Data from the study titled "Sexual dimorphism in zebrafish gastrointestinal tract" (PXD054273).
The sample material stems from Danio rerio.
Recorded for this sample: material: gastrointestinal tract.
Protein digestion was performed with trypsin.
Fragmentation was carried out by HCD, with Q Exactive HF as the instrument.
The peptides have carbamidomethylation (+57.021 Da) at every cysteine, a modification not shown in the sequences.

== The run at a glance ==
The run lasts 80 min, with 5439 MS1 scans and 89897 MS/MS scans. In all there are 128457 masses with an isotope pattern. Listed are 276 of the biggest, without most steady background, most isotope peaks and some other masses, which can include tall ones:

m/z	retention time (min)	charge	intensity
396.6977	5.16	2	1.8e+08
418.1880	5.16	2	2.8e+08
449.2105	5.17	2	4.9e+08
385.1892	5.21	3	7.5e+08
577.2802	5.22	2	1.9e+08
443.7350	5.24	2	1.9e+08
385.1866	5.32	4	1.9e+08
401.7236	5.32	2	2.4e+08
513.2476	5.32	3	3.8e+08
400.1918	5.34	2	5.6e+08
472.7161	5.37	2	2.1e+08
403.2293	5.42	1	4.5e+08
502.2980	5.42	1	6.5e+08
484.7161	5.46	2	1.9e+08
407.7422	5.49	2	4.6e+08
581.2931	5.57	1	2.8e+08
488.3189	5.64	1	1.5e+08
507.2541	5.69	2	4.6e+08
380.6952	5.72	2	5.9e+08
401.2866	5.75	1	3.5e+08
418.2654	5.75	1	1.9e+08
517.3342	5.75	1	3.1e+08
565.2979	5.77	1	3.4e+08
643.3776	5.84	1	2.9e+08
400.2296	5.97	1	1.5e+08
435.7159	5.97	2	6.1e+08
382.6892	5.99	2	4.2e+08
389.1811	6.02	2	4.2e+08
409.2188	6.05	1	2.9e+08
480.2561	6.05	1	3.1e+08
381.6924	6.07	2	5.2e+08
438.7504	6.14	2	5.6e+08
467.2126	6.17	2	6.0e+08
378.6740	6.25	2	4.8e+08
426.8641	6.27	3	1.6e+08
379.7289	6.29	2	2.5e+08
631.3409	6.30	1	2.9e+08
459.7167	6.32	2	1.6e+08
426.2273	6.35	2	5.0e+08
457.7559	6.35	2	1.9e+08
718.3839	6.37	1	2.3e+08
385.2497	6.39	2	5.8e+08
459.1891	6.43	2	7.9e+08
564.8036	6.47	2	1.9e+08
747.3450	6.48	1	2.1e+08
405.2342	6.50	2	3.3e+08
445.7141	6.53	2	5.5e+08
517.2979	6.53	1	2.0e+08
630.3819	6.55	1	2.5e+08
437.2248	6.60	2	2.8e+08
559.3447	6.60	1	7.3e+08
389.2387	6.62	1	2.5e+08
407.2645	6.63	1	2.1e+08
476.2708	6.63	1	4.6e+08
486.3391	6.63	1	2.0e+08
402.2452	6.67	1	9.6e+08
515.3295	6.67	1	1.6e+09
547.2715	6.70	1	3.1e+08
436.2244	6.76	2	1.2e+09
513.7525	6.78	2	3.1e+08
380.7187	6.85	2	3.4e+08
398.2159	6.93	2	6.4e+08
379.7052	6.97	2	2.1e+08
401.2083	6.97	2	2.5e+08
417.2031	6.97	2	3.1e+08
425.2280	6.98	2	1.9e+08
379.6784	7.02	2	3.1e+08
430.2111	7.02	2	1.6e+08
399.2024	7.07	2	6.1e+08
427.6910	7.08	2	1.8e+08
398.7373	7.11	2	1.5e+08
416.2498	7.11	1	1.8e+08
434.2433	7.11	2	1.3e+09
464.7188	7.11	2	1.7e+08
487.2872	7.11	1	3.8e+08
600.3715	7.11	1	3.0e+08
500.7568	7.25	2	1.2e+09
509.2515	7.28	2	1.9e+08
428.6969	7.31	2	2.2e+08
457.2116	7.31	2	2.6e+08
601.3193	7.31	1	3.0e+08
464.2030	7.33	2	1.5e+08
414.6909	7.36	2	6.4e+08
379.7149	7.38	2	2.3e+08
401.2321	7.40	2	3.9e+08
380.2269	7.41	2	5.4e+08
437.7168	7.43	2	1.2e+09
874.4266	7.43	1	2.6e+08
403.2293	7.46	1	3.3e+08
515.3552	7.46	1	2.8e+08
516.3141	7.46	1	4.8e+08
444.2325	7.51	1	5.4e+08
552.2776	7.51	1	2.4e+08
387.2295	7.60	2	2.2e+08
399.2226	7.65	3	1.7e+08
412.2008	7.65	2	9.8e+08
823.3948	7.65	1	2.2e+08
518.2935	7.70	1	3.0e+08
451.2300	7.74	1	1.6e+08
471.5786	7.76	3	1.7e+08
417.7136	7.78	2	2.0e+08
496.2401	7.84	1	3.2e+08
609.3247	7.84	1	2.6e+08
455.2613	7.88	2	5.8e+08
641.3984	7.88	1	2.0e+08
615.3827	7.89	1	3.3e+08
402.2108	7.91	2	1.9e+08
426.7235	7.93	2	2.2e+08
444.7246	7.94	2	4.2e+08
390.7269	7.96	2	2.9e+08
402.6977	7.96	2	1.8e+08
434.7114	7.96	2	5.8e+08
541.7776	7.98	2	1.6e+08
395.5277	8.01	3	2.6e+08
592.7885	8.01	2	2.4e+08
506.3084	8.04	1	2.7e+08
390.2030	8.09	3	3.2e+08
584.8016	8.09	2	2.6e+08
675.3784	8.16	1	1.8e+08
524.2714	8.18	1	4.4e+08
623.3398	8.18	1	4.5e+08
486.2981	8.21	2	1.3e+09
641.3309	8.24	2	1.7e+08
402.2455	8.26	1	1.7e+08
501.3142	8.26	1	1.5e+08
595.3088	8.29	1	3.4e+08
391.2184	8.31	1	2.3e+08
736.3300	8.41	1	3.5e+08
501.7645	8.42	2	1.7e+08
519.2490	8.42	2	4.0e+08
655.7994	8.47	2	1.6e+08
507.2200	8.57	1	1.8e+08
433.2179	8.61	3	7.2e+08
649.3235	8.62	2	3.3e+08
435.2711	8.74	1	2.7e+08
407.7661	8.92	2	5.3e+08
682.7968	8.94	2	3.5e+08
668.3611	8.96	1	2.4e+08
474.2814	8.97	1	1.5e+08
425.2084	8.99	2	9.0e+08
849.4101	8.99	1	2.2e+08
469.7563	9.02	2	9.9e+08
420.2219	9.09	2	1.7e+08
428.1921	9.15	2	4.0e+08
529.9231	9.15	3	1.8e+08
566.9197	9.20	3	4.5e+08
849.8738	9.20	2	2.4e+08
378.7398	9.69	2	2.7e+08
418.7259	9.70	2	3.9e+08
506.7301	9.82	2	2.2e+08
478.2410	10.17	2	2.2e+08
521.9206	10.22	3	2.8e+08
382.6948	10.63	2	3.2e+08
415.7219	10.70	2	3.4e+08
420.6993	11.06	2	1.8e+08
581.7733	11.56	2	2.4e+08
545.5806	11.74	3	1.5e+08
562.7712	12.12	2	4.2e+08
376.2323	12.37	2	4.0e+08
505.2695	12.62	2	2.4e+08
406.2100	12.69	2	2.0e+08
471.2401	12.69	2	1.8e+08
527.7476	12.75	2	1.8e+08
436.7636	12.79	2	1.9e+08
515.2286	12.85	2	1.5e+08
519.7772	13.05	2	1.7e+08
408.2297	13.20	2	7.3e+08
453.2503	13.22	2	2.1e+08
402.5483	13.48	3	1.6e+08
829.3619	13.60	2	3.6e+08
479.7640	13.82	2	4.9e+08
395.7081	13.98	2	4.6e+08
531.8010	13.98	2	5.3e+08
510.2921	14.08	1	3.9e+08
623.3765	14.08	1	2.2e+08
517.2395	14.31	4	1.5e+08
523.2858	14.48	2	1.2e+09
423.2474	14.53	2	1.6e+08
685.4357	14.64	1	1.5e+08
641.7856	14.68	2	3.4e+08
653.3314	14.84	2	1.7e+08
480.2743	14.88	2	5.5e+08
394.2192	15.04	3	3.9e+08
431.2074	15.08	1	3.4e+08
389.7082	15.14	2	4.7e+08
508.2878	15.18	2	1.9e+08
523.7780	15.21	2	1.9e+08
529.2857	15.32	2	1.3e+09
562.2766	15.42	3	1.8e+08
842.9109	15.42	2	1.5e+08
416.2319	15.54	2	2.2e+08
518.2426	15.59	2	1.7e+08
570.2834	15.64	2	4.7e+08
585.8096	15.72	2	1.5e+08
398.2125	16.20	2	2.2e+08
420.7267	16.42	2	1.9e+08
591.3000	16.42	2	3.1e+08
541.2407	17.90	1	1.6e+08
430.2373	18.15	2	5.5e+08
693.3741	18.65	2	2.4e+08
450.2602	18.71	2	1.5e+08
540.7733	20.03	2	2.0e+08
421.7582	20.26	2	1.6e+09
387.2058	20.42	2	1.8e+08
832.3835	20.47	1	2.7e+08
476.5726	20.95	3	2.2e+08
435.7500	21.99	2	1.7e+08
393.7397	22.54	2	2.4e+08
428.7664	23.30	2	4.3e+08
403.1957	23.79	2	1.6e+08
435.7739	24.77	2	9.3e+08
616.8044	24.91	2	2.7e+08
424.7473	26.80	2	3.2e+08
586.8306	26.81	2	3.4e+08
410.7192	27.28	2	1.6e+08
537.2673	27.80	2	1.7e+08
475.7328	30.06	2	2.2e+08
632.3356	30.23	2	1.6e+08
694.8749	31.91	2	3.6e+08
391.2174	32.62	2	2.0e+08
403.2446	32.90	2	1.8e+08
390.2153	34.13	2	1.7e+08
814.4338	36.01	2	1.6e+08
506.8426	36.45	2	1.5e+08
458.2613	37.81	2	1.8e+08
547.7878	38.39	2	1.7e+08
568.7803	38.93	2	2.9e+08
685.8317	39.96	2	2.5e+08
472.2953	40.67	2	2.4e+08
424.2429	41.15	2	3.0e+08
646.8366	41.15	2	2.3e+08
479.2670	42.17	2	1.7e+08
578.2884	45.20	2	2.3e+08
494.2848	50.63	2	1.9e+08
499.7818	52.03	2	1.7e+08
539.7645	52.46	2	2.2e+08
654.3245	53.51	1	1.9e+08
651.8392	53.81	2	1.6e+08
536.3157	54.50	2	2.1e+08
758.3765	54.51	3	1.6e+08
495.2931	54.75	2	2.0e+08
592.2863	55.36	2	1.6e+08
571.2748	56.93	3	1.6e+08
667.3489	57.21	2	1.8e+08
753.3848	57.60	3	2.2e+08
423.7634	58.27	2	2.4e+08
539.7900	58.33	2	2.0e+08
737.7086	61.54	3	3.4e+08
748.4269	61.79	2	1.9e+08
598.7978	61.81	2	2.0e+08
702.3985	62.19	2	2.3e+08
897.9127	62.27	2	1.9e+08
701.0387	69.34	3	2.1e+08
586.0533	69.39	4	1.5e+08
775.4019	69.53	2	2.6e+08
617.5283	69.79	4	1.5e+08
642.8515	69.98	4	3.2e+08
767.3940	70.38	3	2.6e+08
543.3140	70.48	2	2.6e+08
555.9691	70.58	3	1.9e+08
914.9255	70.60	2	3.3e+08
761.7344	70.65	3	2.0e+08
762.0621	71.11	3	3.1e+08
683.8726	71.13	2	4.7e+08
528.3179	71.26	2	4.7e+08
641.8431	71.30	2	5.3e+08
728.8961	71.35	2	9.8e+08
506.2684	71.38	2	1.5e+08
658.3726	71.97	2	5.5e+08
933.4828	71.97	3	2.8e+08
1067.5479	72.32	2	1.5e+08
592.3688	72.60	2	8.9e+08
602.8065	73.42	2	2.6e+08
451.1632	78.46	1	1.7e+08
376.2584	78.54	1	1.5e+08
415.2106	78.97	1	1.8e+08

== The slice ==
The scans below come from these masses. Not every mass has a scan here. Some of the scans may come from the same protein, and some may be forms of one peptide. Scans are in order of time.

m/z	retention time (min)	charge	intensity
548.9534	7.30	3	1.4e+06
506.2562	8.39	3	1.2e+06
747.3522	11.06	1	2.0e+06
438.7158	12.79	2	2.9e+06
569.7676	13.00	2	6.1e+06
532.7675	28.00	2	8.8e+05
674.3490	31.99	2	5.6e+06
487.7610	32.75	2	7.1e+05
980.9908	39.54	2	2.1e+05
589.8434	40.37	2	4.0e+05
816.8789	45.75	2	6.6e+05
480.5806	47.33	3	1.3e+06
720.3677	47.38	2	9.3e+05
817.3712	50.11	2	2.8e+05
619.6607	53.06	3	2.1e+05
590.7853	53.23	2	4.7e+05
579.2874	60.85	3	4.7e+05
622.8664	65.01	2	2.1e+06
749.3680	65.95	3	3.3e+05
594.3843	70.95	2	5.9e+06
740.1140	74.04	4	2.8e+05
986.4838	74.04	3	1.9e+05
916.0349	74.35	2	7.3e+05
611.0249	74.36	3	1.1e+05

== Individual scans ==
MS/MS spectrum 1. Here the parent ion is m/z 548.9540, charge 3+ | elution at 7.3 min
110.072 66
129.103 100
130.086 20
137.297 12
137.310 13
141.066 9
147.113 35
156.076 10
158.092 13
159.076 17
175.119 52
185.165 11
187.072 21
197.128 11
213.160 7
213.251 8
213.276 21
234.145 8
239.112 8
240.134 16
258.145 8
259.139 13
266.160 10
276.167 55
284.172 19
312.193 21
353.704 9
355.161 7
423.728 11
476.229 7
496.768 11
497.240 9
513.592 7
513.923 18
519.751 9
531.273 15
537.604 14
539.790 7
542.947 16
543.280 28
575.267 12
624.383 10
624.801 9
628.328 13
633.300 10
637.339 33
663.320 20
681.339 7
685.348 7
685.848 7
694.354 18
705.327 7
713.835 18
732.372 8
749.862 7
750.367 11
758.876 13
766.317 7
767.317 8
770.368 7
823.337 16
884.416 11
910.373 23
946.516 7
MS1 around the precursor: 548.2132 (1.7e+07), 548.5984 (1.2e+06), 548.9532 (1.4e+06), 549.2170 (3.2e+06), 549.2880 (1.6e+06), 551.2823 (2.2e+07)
Fragment assignments:
m/z 147.11: y1
m/z 284.17: y2
m/z 624.38: y5
m/z 946.52: y8
m/z 637.34: y11^2+
m/z 694.35: y12^2+
m/z 758.88: y13^2+
m/z 258.15: b2
m/z 770.37: b7
m/z 884.42: b8
m/z 575.27: b10^2+
m/z 624.80: b11^2+
m/z 681.34: b12^2+
m/z 749.86: b13^2+
m/z 129.10: y1-H2O
m/z 130.09: y1-NH3
m/z 266.16: y2-H2O
m/z 628.33: y11-H2O^2+
m/z 685.35: y12-H2O^2+
m/z 685.85: y12-NH3^2+
m/z 750.37: y13-NH3^2+
m/z 240.13: b2-H2O
m/z 355.16: b3-NH3
m/z 542.95: p-H2O^3+
m/z 543.28: p-NH3^3+
m/z 110.07: imm(H)
Best hit: KENPTEANHQVLHK
Estimated confidence: confident, 99%

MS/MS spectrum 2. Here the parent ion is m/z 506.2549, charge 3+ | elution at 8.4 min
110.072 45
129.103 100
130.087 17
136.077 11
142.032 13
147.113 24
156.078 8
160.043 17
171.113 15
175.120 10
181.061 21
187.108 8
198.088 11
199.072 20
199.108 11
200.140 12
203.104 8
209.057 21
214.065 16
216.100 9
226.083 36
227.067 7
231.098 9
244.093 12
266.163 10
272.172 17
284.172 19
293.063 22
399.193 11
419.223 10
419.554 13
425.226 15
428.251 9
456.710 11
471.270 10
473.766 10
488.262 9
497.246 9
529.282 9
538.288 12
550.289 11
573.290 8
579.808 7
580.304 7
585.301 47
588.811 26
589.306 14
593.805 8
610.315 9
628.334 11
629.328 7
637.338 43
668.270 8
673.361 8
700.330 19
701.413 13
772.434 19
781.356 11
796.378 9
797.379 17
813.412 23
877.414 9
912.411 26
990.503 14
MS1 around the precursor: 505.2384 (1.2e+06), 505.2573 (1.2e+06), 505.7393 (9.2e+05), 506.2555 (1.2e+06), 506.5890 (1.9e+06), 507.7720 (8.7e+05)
Relative to scan 1, this peptide measures about 128.10 Da lighter. Shared peaks include scan 1's y1, y2 and y11^2+.
Fragment assignments:
m/z 147.11: y1
m/z 284.17: y2
m/z 473.77: y8^2+
m/z 538.29: y9^2+
m/z 588.81: y10^2+
m/z 637.34: y11^2+
m/z 425.23: y11^3+
m/z 244.09: b2
m/z 129.10: y1-H2O
m/z 130.09: y1-NH3
m/z 266.16: y2-H2O
m/z 529.28: y9-H2O^2+
m/z 579.81: y10-H2O^2+
m/z 580.30: y10-NH3^2+
m/z 628.33: y11-H2O^2+
m/z 226.08: b2-H2O
m/z 227.07: b2-NH3
m/z 216.10: a2
m/z 110.07: imm(H)
Best hit: ENPTEANHQVLHK
Estimated confidence: confident, 99%

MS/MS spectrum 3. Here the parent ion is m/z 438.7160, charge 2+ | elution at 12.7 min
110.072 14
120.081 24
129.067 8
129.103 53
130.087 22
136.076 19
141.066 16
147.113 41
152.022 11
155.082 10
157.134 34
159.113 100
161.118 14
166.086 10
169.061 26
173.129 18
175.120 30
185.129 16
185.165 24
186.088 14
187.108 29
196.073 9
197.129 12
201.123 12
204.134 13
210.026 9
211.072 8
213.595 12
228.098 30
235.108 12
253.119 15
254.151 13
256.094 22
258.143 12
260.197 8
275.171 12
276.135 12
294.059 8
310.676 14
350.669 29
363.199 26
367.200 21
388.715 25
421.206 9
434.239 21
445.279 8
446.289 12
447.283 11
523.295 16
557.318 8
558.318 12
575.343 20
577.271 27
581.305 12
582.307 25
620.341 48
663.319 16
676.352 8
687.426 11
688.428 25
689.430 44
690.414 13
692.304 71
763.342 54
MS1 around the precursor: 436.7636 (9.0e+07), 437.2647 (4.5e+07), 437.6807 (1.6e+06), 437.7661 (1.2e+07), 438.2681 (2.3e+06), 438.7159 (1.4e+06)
Fragment assignments:
m/z 175.12: y1
m/z 692.30: y5
m/z 763.34: y6
m/z 185.13: b2
m/z 157.13: a2
Best hit: LADCIER
Estimated confidence: tentative, 55%

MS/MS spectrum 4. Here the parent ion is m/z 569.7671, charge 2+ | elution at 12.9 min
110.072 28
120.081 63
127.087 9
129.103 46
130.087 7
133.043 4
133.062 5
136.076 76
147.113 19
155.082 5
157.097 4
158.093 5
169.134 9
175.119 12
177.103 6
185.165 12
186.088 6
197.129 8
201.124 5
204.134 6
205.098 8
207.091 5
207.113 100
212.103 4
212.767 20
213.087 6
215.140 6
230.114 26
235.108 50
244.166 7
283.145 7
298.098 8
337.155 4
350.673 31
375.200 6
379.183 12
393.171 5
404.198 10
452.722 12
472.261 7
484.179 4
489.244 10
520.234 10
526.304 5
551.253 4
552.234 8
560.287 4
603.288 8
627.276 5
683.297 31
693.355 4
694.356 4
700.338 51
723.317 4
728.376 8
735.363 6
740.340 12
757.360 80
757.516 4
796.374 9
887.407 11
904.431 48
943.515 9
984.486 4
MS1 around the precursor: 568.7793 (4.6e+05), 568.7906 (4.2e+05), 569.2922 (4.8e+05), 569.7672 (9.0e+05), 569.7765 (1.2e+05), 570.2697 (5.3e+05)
Fragment assignments:
m/z 147.11: y1
m/z 375.20: y3
m/z 489.24: y4
m/z 603.29: y5
m/z 700.34: y6
m/z 350.67: y6^2+
m/z 757.36: y7
m/z 379.18: y7^2+
m/z 904.43: y8
m/z 452.72: y8^2+
m/z 235.11: b2
m/z 129.10: y1-H2O
m/z 130.09: y1-NH3
m/z 740.34: y7-NH3
m/z 887.41: y8-NH3
m/z 207.11: a2
m/z 127.09: internal-GP-CO
m/z 155.08: internal-GP
m/z 177.10: internal-FG-CO
m/z 205.10: internal-FG
m/z 212.10: internal-PN
m/z 120.08: imm(F)
m/z 136.08: imm(Y)
Best hit: AYFGPNNNNK
Estimated confidence: confident, 99%

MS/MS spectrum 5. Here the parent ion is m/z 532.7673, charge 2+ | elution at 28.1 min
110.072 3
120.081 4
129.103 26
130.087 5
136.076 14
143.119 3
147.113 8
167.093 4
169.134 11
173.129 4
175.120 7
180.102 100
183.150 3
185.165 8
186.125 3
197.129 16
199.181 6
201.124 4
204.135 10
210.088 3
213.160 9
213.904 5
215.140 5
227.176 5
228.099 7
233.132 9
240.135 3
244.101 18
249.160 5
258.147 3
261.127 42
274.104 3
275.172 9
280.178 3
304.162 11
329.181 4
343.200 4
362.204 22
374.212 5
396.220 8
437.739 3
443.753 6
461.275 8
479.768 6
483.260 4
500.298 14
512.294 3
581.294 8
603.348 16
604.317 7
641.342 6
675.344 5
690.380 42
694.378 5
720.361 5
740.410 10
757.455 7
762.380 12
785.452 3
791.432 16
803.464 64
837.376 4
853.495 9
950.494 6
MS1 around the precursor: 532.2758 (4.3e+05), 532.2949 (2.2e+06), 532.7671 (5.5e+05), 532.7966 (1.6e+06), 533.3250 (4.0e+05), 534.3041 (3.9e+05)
Fragment assignments:
m/z 147.11: y1
m/z 581.29: y5
m/z 694.38: y6
m/z 791.43: y7
m/z 396.22: y7^2+
m/z 274.10: b3
m/z 129.10: y1-H2O
m/z 130.09: y1-NH3
m/z 258.15: y2-H2O
m/z 437.74: y8-H2O^2+
m/z 136.08: imm(Y)
Best hit: DGTPLAAYEK
Estimated confidence: leaning, 75%

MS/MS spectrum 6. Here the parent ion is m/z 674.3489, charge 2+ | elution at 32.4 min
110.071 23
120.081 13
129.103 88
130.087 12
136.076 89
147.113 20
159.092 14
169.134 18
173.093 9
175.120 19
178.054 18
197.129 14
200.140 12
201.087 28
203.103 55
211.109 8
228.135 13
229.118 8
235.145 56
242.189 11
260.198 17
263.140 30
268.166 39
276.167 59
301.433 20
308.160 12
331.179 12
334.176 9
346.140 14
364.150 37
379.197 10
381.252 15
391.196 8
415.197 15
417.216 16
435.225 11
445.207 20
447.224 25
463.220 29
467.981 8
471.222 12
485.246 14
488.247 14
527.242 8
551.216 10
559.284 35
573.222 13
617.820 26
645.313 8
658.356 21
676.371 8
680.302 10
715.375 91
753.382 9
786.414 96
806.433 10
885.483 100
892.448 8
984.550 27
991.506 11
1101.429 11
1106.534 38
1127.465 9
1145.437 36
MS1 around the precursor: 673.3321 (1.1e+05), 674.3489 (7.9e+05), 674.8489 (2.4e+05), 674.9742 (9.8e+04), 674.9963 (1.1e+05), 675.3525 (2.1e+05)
Fragment assignments:
m/z 175.12: y1
m/z 276.17: y2
m/z 391.20: y3
m/z 488.25: y4
m/z 559.28: y5
m/z 658.36: y6
m/z 715.38: y7
m/z 786.41: y8
m/z 885.48: y9
m/z 984.55: y10
m/z 201.09: b2
m/z 364.15: b3
m/z 463.22: b4
m/z 471.22: y4-NH3
m/z 346.14: b3-H2O
m/z 445.21: b4-H2O
m/z 173.09: a2
m/z 435.23: a4
m/z 228.14: internal-VAG
m/z 235.15: internal-YV-CO
m/z 263.14: internal-YV
m/z 268.17: internal-VAP
m/z 334.18: internal-AYV
m/z 136.08: imm(Y)
Best hit: EAYVVAGVAPDTR
Estimated confidence: confident, 99%

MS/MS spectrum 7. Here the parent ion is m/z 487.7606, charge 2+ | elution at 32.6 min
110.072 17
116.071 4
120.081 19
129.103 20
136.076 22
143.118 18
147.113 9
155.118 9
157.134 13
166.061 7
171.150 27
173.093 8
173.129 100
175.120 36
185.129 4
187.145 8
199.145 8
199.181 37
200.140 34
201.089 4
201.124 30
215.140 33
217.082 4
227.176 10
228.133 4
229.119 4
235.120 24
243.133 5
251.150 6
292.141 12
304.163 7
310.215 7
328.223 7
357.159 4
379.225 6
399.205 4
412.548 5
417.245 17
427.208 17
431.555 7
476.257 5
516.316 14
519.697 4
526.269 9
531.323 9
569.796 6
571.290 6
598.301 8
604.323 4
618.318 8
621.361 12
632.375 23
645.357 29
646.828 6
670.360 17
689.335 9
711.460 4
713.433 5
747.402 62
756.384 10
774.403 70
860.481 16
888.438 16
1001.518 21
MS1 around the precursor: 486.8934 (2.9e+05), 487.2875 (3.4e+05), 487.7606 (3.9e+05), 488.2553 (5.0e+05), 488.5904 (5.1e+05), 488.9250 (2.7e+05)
Fragment assignments:
m/z 175.12: y1
m/z 304.16: y2
m/z 417.25: y3
m/z 516.32: y4
m/z 645.36: y5
m/z 774.40: y6
m/z 201.12: b2
m/z 756.38: y6-H2O
m/z 173.13: a2
Best hit: SLEEVIER
Estimated confidence: fairly confident, 95%

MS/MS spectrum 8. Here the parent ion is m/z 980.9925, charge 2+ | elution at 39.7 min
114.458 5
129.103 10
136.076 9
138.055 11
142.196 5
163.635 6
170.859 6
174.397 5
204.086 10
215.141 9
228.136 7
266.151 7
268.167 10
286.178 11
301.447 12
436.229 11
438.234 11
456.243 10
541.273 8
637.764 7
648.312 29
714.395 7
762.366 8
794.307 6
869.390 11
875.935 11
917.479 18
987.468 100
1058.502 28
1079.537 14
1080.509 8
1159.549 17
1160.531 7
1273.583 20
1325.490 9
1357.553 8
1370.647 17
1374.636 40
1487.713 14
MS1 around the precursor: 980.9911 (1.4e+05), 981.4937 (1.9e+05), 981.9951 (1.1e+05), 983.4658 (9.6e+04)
Fragment assignments:
m/z 436.23: y3
m/z 648.31: y5
m/z 762.37: y6
m/z 987.47: y8
m/z 1058.50: y9
m/z 1159.55: y10
m/z 1273.58: y11
m/z 1374.64: y12
m/z 1487.71: y13
m/z 286.18: b3
m/z 268.17: b3-H2O
m/z 456.24: b5-H2O
m/z 215.14: internal-TL
Best hit: LATSTLTNTAPQNPDFNR
Estimated confidence: confident, 99%

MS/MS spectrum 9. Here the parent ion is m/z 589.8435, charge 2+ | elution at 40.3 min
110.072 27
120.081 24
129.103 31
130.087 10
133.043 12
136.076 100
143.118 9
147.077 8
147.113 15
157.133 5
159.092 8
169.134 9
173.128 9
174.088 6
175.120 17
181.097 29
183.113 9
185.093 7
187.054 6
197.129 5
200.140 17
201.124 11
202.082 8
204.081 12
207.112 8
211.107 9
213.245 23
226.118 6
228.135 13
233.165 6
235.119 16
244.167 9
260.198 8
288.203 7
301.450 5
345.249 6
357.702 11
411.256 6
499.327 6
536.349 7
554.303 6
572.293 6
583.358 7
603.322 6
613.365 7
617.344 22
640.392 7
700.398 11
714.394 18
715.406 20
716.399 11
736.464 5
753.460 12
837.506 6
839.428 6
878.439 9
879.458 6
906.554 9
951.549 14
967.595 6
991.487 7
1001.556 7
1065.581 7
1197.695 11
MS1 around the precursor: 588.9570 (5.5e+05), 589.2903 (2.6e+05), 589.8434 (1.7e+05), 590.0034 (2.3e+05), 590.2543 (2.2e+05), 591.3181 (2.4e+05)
Fragment assignments:
m/z 147.11: y1
m/z 260.20: y2
m/z 536.35: y4
m/z 736.46: y6
m/z 837.51: y7
m/z 951.55: y8
m/z 1065.58: y9
m/z 228.14: b2
m/z 129.10: y1-H2O
m/z 130.09: y1-NH3
m/z 211.11: b2-NH3
m/z 200.14: a2
m/z 136.08: imm(Y)
Best hit: LNNTTVLYLK
Estimated confidence: confident, 99%

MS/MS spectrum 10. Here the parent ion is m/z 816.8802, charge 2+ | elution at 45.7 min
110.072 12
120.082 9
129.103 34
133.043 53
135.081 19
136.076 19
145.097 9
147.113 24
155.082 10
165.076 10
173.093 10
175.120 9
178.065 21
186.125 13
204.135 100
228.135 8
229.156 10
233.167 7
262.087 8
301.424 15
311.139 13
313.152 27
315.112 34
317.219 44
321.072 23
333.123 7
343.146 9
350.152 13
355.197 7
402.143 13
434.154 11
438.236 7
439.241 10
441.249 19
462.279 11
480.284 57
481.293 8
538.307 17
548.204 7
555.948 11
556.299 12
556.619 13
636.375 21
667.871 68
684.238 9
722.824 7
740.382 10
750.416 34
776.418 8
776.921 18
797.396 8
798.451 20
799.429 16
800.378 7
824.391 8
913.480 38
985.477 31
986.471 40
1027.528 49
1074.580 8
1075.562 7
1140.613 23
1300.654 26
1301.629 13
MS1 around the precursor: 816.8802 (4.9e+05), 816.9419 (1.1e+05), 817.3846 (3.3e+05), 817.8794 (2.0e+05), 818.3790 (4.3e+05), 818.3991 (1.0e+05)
Fragment assignments:
m/z 147.11: y1
m/z 204.14: y2
m/z 317.22: y3
m/z 480.28: y4
m/z 636.38: y6
m/z 750.42: y7
m/z 913.48: y8
m/z 1027.53: y9
m/z 1140.61: y10
m/z 1300.65: y11
m/z 173.09: b2
m/z 333.12: b3
m/z 129.10: y1-H2O
m/z 186.13: y2-H2O
m/z 155.08: b2-H2O
m/z 315.11: b3-H2O
m/z 145.10: a2
m/z 228.14: internal-LN
m/z 262.09: internal-TC
m/z 321.07: internal-CC
m/z 434.15: internal-CCL
m/z 133.04: imm(C(cam))
m/z 136.08: imm(Y)
Best hit: ATCCLNYNGVYIGK
Estimated confidence: confident, 99%

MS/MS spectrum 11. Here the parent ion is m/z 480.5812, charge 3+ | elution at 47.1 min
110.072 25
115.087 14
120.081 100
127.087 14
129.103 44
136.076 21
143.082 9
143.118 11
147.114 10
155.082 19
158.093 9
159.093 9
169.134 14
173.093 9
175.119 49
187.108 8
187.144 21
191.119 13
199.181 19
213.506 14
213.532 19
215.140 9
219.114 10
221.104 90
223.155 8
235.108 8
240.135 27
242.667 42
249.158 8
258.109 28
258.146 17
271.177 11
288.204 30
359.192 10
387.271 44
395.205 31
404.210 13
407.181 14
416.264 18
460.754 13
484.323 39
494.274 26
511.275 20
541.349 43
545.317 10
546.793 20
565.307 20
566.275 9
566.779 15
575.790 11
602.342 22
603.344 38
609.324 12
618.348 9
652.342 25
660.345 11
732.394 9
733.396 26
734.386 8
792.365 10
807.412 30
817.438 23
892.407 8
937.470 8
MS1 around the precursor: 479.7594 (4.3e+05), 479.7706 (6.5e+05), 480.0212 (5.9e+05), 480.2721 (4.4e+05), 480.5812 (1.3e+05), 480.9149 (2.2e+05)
Fragment assignments:
m/z 147.11: y1
m/z 545.32: y4
m/z 660.35: y5
m/z 807.41: y6
m/z 404.21: y6^2+
m/z 460.75: y7^2+
m/z 511.28: y8^2+
m/z 546.79: y9^2+
m/z 129.10: y1-H2O
m/z 395.21: y6-H2O^2+
m/z 173.09: a2
m/z 120.08: imm(F)
Best hit: EAFATIFDQNRK
Estimated confidence: confident, 99%

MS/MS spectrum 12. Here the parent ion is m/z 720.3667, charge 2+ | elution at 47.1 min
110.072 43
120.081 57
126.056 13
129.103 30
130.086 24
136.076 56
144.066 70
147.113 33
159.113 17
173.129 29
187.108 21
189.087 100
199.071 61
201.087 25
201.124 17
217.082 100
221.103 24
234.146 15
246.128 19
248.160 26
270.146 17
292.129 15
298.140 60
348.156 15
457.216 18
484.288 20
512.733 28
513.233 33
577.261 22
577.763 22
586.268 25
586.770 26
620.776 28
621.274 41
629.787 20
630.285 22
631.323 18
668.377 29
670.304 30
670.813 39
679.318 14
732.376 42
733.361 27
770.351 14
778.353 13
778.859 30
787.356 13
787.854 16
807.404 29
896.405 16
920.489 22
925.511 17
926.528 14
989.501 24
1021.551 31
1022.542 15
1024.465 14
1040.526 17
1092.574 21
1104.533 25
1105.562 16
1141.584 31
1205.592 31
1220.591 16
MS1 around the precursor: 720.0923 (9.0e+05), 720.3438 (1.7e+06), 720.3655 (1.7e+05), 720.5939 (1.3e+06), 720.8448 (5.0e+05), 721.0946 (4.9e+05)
Fragment assignments:
m/z 147.11: y1
m/z 807.40: y6
m/z 920.49: y7
m/z 1021.55: y8
m/z 1092.57: y9
m/z 201.09: b2
m/z 348.16: b3
m/z 129.10: y1-H2O
m/z 130.09: y1-NH3
m/z 120.08: imm(F)
Best hit: EAFATIFDQNRK
Estimated confidence: fairly confident, 90%
Probable second peptide in the scan: DTVSSGNHIHYQFSVTDGSLTM(ox)HVTK, 4+, precursor 720.09. Ions: b2 217.08, y2 248.16, y4 484.29, y5 631.32, y9 989.50, y10 1104.53

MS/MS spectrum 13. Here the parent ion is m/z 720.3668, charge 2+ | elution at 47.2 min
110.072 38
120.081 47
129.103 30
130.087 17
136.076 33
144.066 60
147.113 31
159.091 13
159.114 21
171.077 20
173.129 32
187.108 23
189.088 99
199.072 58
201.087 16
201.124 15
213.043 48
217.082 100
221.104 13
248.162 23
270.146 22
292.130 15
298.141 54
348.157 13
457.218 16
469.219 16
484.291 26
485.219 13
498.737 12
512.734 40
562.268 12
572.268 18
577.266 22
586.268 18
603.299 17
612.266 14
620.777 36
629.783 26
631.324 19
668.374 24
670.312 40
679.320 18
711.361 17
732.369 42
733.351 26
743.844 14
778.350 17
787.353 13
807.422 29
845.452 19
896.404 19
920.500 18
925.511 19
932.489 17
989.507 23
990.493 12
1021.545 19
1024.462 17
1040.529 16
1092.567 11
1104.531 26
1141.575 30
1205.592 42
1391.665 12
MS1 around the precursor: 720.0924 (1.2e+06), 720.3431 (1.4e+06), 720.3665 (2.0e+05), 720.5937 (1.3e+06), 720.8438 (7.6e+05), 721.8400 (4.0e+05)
The same precursor as scan 12 and at about the same time. Shared peaks include that scan's b2, b3, y1, y6, y7, y8 and y9.
Fragment assignments:
m/z 147.11: y1
m/z 807.42: y6
m/z 920.50: y7
m/z 1021.55: y8
m/z 1092.57: y9
m/z 201.09: b2
m/z 348.16: b3
m/z 129.10: y1-H2O
m/z 130.09: y1-NH3
m/z 711.36: p-H2O^2+
m/z 120.08: imm(F)
Best hit: EAFATIFDQNRK
Estimated confidence: fairly confident, 90%
Probable second peptide in the scan: DTVSSGNHIHYQFSVTDGSLTM(ox)HVTK, 4+, precursor 720.09. Ions: b2 217.08, y2 248.16, y4 484.29, y5 631.32, y6 732.37, y7 845.45, y8 932.49, y9 989.51, y10 1104.53, y11 1205.59

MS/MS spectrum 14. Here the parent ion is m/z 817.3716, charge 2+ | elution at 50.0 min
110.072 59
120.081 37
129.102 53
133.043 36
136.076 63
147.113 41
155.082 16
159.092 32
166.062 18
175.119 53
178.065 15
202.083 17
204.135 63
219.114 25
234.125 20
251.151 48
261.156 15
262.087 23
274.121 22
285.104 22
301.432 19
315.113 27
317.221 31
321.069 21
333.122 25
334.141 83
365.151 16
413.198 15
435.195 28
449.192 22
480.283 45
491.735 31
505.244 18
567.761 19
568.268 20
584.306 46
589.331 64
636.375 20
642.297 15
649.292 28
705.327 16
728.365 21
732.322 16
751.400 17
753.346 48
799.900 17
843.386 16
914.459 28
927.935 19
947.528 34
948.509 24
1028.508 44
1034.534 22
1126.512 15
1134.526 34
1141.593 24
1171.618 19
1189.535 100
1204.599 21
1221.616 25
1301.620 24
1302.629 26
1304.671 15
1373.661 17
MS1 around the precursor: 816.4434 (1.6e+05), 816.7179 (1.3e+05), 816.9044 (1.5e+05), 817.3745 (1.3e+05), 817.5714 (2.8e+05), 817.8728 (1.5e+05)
Against scan 10, the neutral mass is about 0.98 Da heavier. Shared peaks include that scan's b3, y1, y2, y3, y4 and y6. Moved by the same mass: scan 10's y7 to 751.40, y8 to 914.46, y9 to 1028.51, y10 to 1141.59, y11 to 1301.62.
Fragment assignments:
m/z 147.11: y1
m/z 204.14: y2
m/z 317.22: y3
m/z 480.28: y4
m/z 636.38: y6
m/z 751.40: y7
m/z 914.46: y8
m/z 1028.51: y9
m/z 1141.59: y10
m/z 1301.62: y11
m/z 333.12: b3
m/z 129.10: y1-H2O
m/z 155.08: b2-H2O
m/z 315.11: b3-H2O
m/z 133.04: imm(C(cam))
m/z 136.08: imm(Y)
m/z 1302.63: y11 M+1
Best hit: ATCCLNYN(deam)GVYIGK
Estimated confidence: confident, 99%

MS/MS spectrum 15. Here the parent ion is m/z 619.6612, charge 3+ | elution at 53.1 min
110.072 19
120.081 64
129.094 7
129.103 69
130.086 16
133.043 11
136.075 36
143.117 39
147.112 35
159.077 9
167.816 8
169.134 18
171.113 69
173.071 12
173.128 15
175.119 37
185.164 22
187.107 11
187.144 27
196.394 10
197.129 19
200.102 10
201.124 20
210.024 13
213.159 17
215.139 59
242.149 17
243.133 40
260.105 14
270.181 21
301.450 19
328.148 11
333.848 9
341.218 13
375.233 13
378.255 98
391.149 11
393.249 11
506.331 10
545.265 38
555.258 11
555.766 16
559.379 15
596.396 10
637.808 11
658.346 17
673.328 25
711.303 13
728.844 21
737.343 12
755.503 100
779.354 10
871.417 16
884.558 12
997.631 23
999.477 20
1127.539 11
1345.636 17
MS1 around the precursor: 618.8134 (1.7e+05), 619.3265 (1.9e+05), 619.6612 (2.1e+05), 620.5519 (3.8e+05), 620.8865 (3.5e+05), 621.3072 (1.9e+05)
Fragment assignments:
m/z 175.12: y1
m/z 375.23: y3
m/z 871.42: y7
m/z 999.48: y8
m/z 1127.54: y9
m/z 637.81: y10^2+
m/z 1345.64: y11
m/z 673.33: y11^2+
m/z 737.34: y12^2+
m/z 171.11: b2
m/z 270.18: b3
m/z 555.77: y9-NH3^2+
m/z 728.84: y12-NH3^2+
m/z 143.12: a2
m/z 341.22: internal-VLQ
m/z 110.07: imm(H)
m/z 120.08: imm(F)
Best hit: AVVLQAFQQETEHTVR as its M+1 isotope
Estimated confidence: confident, 99%

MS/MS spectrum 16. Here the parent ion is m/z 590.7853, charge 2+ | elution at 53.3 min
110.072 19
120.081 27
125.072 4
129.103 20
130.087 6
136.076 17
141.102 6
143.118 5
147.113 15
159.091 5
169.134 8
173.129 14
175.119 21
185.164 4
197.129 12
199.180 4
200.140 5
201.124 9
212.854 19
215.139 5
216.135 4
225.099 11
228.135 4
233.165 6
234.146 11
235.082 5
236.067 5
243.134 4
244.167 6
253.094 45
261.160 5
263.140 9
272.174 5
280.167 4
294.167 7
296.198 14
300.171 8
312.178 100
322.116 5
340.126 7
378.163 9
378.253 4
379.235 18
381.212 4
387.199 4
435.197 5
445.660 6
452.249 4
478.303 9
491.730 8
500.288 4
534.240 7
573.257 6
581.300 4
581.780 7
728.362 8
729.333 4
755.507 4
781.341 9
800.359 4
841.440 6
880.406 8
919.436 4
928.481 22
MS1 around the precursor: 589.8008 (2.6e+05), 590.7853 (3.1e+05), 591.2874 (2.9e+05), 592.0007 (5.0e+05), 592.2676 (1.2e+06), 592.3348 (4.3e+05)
Fragment assignments:
m/z 147.11: y1
m/z 234.15: y2
m/z 381.21: y3
m/z 452.25: y4
m/z 581.30: y5
m/z 728.36: y6
m/z 841.44: y7
m/z 928.48: y8
m/z 253.09: b2
m/z 340.13: b3
m/z 800.36: b7
m/z 129.10: y1-H2O
m/z 130.09: y1-NH3
m/z 216.14: y2-H2O
m/z 235.08: b2-H2O
m/z 322.12: b3-H2O
m/z 435.20: b4-H2O
m/z 225.10: a2
m/z 581.78: p-H2O^2+
m/z 110.07: imm(H)
m/z 120.08: imm(F)
Best hit: DHSIFEAFSK
Estimated confidence: confident, 99%

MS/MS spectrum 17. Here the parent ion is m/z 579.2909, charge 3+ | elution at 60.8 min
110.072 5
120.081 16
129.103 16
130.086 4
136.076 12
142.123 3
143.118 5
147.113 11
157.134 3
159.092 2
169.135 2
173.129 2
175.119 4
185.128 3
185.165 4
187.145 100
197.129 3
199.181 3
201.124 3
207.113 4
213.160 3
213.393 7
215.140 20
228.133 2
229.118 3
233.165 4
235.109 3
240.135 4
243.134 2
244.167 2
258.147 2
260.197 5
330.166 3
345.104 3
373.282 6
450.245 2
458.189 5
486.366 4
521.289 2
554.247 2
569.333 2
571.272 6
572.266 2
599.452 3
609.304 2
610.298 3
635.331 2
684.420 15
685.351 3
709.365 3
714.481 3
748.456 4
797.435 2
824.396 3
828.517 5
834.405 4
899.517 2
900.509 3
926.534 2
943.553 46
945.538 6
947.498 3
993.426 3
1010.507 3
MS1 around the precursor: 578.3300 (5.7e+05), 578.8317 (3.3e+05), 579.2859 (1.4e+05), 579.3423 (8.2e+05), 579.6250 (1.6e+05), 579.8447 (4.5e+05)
Fragment assignments: none
Best hit: not identified

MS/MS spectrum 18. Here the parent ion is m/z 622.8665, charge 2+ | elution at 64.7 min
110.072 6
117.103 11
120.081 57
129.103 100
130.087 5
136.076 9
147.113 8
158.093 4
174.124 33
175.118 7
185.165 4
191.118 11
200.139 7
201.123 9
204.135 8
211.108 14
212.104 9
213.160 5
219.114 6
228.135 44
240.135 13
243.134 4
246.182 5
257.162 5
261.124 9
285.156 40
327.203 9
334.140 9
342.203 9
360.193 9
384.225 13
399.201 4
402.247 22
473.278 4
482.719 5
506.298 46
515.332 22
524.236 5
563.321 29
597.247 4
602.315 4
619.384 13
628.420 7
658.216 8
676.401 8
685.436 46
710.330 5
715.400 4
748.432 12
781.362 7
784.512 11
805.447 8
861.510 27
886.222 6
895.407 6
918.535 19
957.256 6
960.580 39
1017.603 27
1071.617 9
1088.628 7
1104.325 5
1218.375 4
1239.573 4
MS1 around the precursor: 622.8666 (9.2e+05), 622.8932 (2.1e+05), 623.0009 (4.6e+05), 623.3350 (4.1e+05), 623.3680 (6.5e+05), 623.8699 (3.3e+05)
Fragment assignments:
m/z 147.11: y1
m/z 506.30: y4
m/z 619.38: y5
m/z 676.40: y6
m/z 1017.60: y9
m/z 228.14: b3
m/z 129.10: y1-H2O
m/z 130.09: y1-NH3
m/z 200.14: a3
Best hit: AVGELVGLM(ox)VLK
Estimated confidence: doubtful, 35%

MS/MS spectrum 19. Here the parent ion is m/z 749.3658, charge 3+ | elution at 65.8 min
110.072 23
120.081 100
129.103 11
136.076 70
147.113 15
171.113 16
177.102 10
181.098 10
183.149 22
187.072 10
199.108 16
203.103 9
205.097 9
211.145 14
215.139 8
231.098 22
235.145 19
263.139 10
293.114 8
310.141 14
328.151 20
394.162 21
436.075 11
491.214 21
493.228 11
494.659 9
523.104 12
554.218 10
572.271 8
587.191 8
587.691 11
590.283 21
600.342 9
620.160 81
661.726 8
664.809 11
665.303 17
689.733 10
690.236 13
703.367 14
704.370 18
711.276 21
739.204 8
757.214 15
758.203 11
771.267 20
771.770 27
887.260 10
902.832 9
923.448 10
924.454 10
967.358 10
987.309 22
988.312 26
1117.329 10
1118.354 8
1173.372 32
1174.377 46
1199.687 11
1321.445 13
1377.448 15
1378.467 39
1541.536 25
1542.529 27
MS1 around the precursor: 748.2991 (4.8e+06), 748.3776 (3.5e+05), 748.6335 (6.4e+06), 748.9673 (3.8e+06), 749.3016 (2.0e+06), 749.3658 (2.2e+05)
Fragment assignments: none
Best hit: no confident match

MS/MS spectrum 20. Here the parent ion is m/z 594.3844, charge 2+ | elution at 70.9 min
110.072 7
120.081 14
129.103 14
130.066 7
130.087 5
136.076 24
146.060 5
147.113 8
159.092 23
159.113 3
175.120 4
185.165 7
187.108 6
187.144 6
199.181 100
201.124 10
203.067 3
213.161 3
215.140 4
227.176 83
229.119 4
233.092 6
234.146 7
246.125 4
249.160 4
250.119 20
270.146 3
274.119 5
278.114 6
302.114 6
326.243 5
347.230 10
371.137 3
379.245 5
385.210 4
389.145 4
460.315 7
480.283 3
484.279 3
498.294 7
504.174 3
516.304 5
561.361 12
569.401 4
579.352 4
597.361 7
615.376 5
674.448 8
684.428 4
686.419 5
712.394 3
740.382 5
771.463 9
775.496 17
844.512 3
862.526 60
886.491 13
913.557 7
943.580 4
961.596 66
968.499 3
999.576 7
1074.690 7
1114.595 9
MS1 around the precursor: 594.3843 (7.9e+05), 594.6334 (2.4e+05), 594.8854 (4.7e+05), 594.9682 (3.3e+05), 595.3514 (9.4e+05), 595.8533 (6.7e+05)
Fragment assignments:
m/z 147.11: y1
m/z 234.15: y2
m/z 347.23: y3
m/z 460.32: y4
m/z 561.36: y5
m/z 674.45: y6
m/z 775.50: y7
m/z 862.53: y8
m/z 961.60: y9
m/z 1074.69: y10
m/z 227.18: b2
m/z 326.24: b3
m/z 129.10: y1-H2O
m/z 130.09: y1-NH3
m/z 379.25: y7-H2O^2+
m/z 844.51: y8-H2O
m/z 943.58: y9-H2O
m/z 199.18: a2
m/z 159.11: internal-VS-CO
m/z 185.17: internal-LV-CO
m/z 187.11: internal-VS
m/z 187.14: internal-TL-CO
m/z 201.12: internal-LS
m/z 213.16: internal-LV
m/z 215.14: internal-TL
Best hit: LLVSTLTLLSK
Estimated confidence: confident, 99%

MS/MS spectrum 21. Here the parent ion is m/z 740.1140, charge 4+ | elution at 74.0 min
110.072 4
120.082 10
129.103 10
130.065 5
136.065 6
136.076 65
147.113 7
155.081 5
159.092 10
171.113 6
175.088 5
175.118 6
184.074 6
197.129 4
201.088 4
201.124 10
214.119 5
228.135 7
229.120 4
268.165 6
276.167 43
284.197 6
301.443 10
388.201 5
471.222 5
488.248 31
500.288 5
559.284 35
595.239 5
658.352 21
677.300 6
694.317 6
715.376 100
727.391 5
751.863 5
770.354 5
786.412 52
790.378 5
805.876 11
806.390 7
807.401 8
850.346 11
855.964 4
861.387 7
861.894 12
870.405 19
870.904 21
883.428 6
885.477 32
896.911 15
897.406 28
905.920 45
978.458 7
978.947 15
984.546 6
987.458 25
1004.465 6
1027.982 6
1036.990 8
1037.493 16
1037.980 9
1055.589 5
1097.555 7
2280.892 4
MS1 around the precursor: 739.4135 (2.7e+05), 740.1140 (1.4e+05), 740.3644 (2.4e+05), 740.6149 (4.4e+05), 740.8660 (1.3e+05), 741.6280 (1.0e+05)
Against scan 6, this peptide measures about 1609.74 Da heavier. The peaks in common include scan 6's y2, y4, y5, y6, y7, y8, y9 and y10.
Fragment assignments:
m/z 175.12: y1
m/z 276.17: y2
m/z 488.25: y4
m/z 559.28: y5
m/z 658.35: y6
m/z 715.38: y7
m/z 786.41: y8
m/z 885.48: y9
m/z 984.55: y10
m/z 595.24: b5
m/z 694.32: b6
m/z 807.40: b7
m/z 770.35: b13^2+
m/z 805.88: b14^2+
m/z 870.41: b15^2+
m/z 905.92: b16^2+
m/z 987.46: b17^2+
m/z 1036.99: b18^2+
m/z 471.22: y4-NH3
m/z 677.30: b6-NH3
m/z 790.38: b7-NH3
m/z 861.39: b15-H2O^2+
m/z 861.89: b15-NH3^2+
m/z 896.91: b16-H2O^2+
m/z 897.41: b16-NH3^2+
m/z 978.46: b17-H2O^2+
m/z 978.95: b17-NH3^2+
m/z 1027.98: b18-H2O^2+
m/z 171.11: internal-AV
m/z 201.09: internal-EA
m/z 201.12: internal-DL-CO
m/z 228.14: internal-VAG
m/z 229.12: internal-DL
m/z 268.17: internal-VAP
m/z 284.20: internal-AVI
m/z 110.07: imm(H)
m/z 136.08: imm(Y)
m/z 870.90: b15^2+ M+1
m/z 1037.49: b18^2+ M+1
Best hit: QHEEAVIKDLESCAEAYVVAGVAPDTR
Estimated confidence: confident, 99%

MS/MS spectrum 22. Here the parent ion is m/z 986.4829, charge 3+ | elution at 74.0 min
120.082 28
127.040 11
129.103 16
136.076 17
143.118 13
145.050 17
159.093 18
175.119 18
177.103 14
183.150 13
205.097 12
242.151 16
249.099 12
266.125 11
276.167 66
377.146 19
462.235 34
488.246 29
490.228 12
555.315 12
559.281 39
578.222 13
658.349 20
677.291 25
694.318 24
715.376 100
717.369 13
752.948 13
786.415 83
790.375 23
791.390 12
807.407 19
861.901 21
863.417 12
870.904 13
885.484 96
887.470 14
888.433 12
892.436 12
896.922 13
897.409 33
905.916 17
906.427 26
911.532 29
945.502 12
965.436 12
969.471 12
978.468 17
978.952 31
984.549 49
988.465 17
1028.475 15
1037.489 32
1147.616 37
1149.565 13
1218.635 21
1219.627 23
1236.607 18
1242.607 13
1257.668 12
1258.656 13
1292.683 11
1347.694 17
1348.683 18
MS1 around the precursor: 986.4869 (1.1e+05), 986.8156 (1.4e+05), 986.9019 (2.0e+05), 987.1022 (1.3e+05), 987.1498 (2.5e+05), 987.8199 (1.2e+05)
Same neutral mass as scan 21, at another charge and at about the same time. The peaks in common include that scan's y2, y4, y5, y6, y7, y8, y9 and y10.
Fragment assignments:
m/z 175.12: y1
m/z 276.17: y2
m/z 488.25: y4
m/z 559.28: y5
m/z 658.35: y6
m/z 715.38: y7
m/z 786.42: y8
m/z 885.48: y9
m/z 984.55: y10
m/z 1147.62: y11
m/z 1218.64: y12
m/z 1347.69: y13
m/z 266.13: b2
m/z 694.32: b6
m/z 807.41: b7
m/z 905.92: b16^2+
m/z 249.10: b2-NH3
m/z 578.22: b5-NH3
m/z 677.29: b6-NH3
m/z 790.38: b7-NH3
m/z 861.90: b15-NH3^2+
m/z 896.92: b16-H2O^2+
m/z 897.41: b16-NH3^2+
m/z 978.95: b17-NH3^2+
m/z 1028.48: b18-NH3^2+
m/z 136.08: imm(Y)
Best hit: QHEEAVIKDLESCAEAYVVAGVAPDTR
Estimated confidence: confident, 99%

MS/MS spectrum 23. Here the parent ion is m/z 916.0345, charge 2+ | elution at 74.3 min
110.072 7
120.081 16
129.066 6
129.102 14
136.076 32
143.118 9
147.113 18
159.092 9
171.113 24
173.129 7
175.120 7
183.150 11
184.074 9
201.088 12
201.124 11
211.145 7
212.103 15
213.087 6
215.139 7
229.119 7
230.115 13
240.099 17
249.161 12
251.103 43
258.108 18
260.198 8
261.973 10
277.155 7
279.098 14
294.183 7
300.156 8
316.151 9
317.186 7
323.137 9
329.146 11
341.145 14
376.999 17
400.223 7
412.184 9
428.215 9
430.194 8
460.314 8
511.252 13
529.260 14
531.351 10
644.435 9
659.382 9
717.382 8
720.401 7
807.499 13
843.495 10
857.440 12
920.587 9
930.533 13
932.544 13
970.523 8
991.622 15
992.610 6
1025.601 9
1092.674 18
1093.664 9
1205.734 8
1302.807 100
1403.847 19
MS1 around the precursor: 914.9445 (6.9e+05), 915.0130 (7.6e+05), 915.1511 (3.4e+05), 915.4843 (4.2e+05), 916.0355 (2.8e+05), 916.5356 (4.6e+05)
Fragment assignments:
m/z 147.11: y1
m/z 260.20: y2
m/z 460.31: y4
m/z 531.35: y5
m/z 644.44: y6
m/z 807.50: y7
m/z 920.59: y8
m/z 991.62: y9
m/z 1092.67: y10
m/z 1302.81: y12
m/z 1403.85: y13
m/z 171.11: b2
m/z 300.16: b3
m/z 428.22: b4
m/z 529.26: b5
m/z 129.10: y1-H2O
m/z 511.25: b5-H2O
m/z 143.12: a2
m/z 400.22: a4
m/z 173.13: internal-SL-CO
m/z 183.15: internal-PL-CO
m/z 201.09: internal-AE
m/z 201.12: internal-SL
m/z 211.15: internal-PL
m/z 212.10: internal-QT-H2O
m/z 215.14: internal-LT
m/z 230.12: internal-QT
m/z 240.10: internal-EQ-H2O
m/z 249.16: internal-LY-CO
m/z 258.11: internal-EQ
m/z 277.16: internal-LY
m/z 329.15: internal-AEQ
m/z 430.19: internal-AEQT
m/z 659.38: internal-PLTALY
m/z 136.08: imm(Y)
Best hit: VAEQTPLTALYIASLIK
Estimated confidence: confident, 99%

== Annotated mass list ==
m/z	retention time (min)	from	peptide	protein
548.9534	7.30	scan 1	KENPTEANHQVLHK	ipo4
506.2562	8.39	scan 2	ENPTEANHQVLHK	ipo4
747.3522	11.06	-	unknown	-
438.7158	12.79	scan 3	LADCIER (uncertain)	aldh2.1, if the peptide is right
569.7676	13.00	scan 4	AYFGPNNNNK	Endonuclease domain-containing 1 protein (A0AB32TUK4)
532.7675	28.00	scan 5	DGTPLAAYEK (uncertain)	ces3, if the peptide is right
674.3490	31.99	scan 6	EAYVVAGVAPDTR	Endonuclease domain-containing 1 protein (A0AB32TUK4)
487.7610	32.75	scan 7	SLEEVIER	aldh2.1
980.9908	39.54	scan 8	LATSTLTNTAPQNPDFNR	Endonuclease domain-containing 1 protein (A0AB32TUK4)
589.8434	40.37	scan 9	LNNTTVLYLK	rragcb
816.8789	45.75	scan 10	ATCCLNYNGVYIGK	Endonuclease domain-containing 1 protein (A0AB32TUK4)
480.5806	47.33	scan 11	EAFATIFDQNRK	mtarc1
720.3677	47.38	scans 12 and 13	EAFATIFDQNRK	mtarc1
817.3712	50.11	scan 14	ATCCLNYN(deam)GVYIGK	Endonuclease domain-containing 1 protein (A0AB32TUK4)
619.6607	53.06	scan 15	AVVLQAFQQETEHTVR as its M+1 isotope	ipo4
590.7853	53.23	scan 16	DHSIFEAFSK	rragcb
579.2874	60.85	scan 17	unknown	-
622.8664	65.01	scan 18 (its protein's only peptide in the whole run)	AVGELVGLM(ox)VLK (only a guess)	tfr2, if the peptide is right (rests on one peptide)
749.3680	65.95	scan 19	unknown	-
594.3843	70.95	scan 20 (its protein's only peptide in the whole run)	LLVSTLTLLSK	gnpnat1 (rests on one peptide)
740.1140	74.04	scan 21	QHEEAVIKDLESCAEAYVVAGVAPDTR	Endonuclease domain-containing 1 protein (A0AB32TUK4)
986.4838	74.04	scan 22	QHEEAVIKDLESCAEAYVVAGVAPDTR	Endonuclease domain-containing 1 protein (A0AB32TUK4)
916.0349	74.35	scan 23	VAEQTPLTALYIASLIK	aldh2.1
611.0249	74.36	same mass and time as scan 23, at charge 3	VAEQTPLTALYIASLIK	aldh2.1

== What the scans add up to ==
- Scans 1, 2 and 15: 3 peptides of Importin-4 isoform X1 (ipo4, A0AC58IRC5). These scans cover residues 97-112 and 747-760 of its 1101 residues.
- Scans 4, 6, 8, 10, 14, 21 and 22: 5 peptides of Endonuclease domain-containing 1 protein (LOC137496108, A0AB32TUK4). These scans cover residues 184-201, 206-232 and 248-271 of its 310 residues.
- Scans 7 and 23: 2 peptides of aldehyde dehydrogenase (NAD(+)) (aldh2.1, Q7SXU3). These scans cover residues 209-225 and 428-435 of its 516 residues. Scan 3 may belong here too.
- Scans 9 and 16: 2 peptides of Ras-related GTP-binding protein (rragcb, A0A0R4IZL6). These scans cover residues 205-214 and 303-312 of its 392 residues.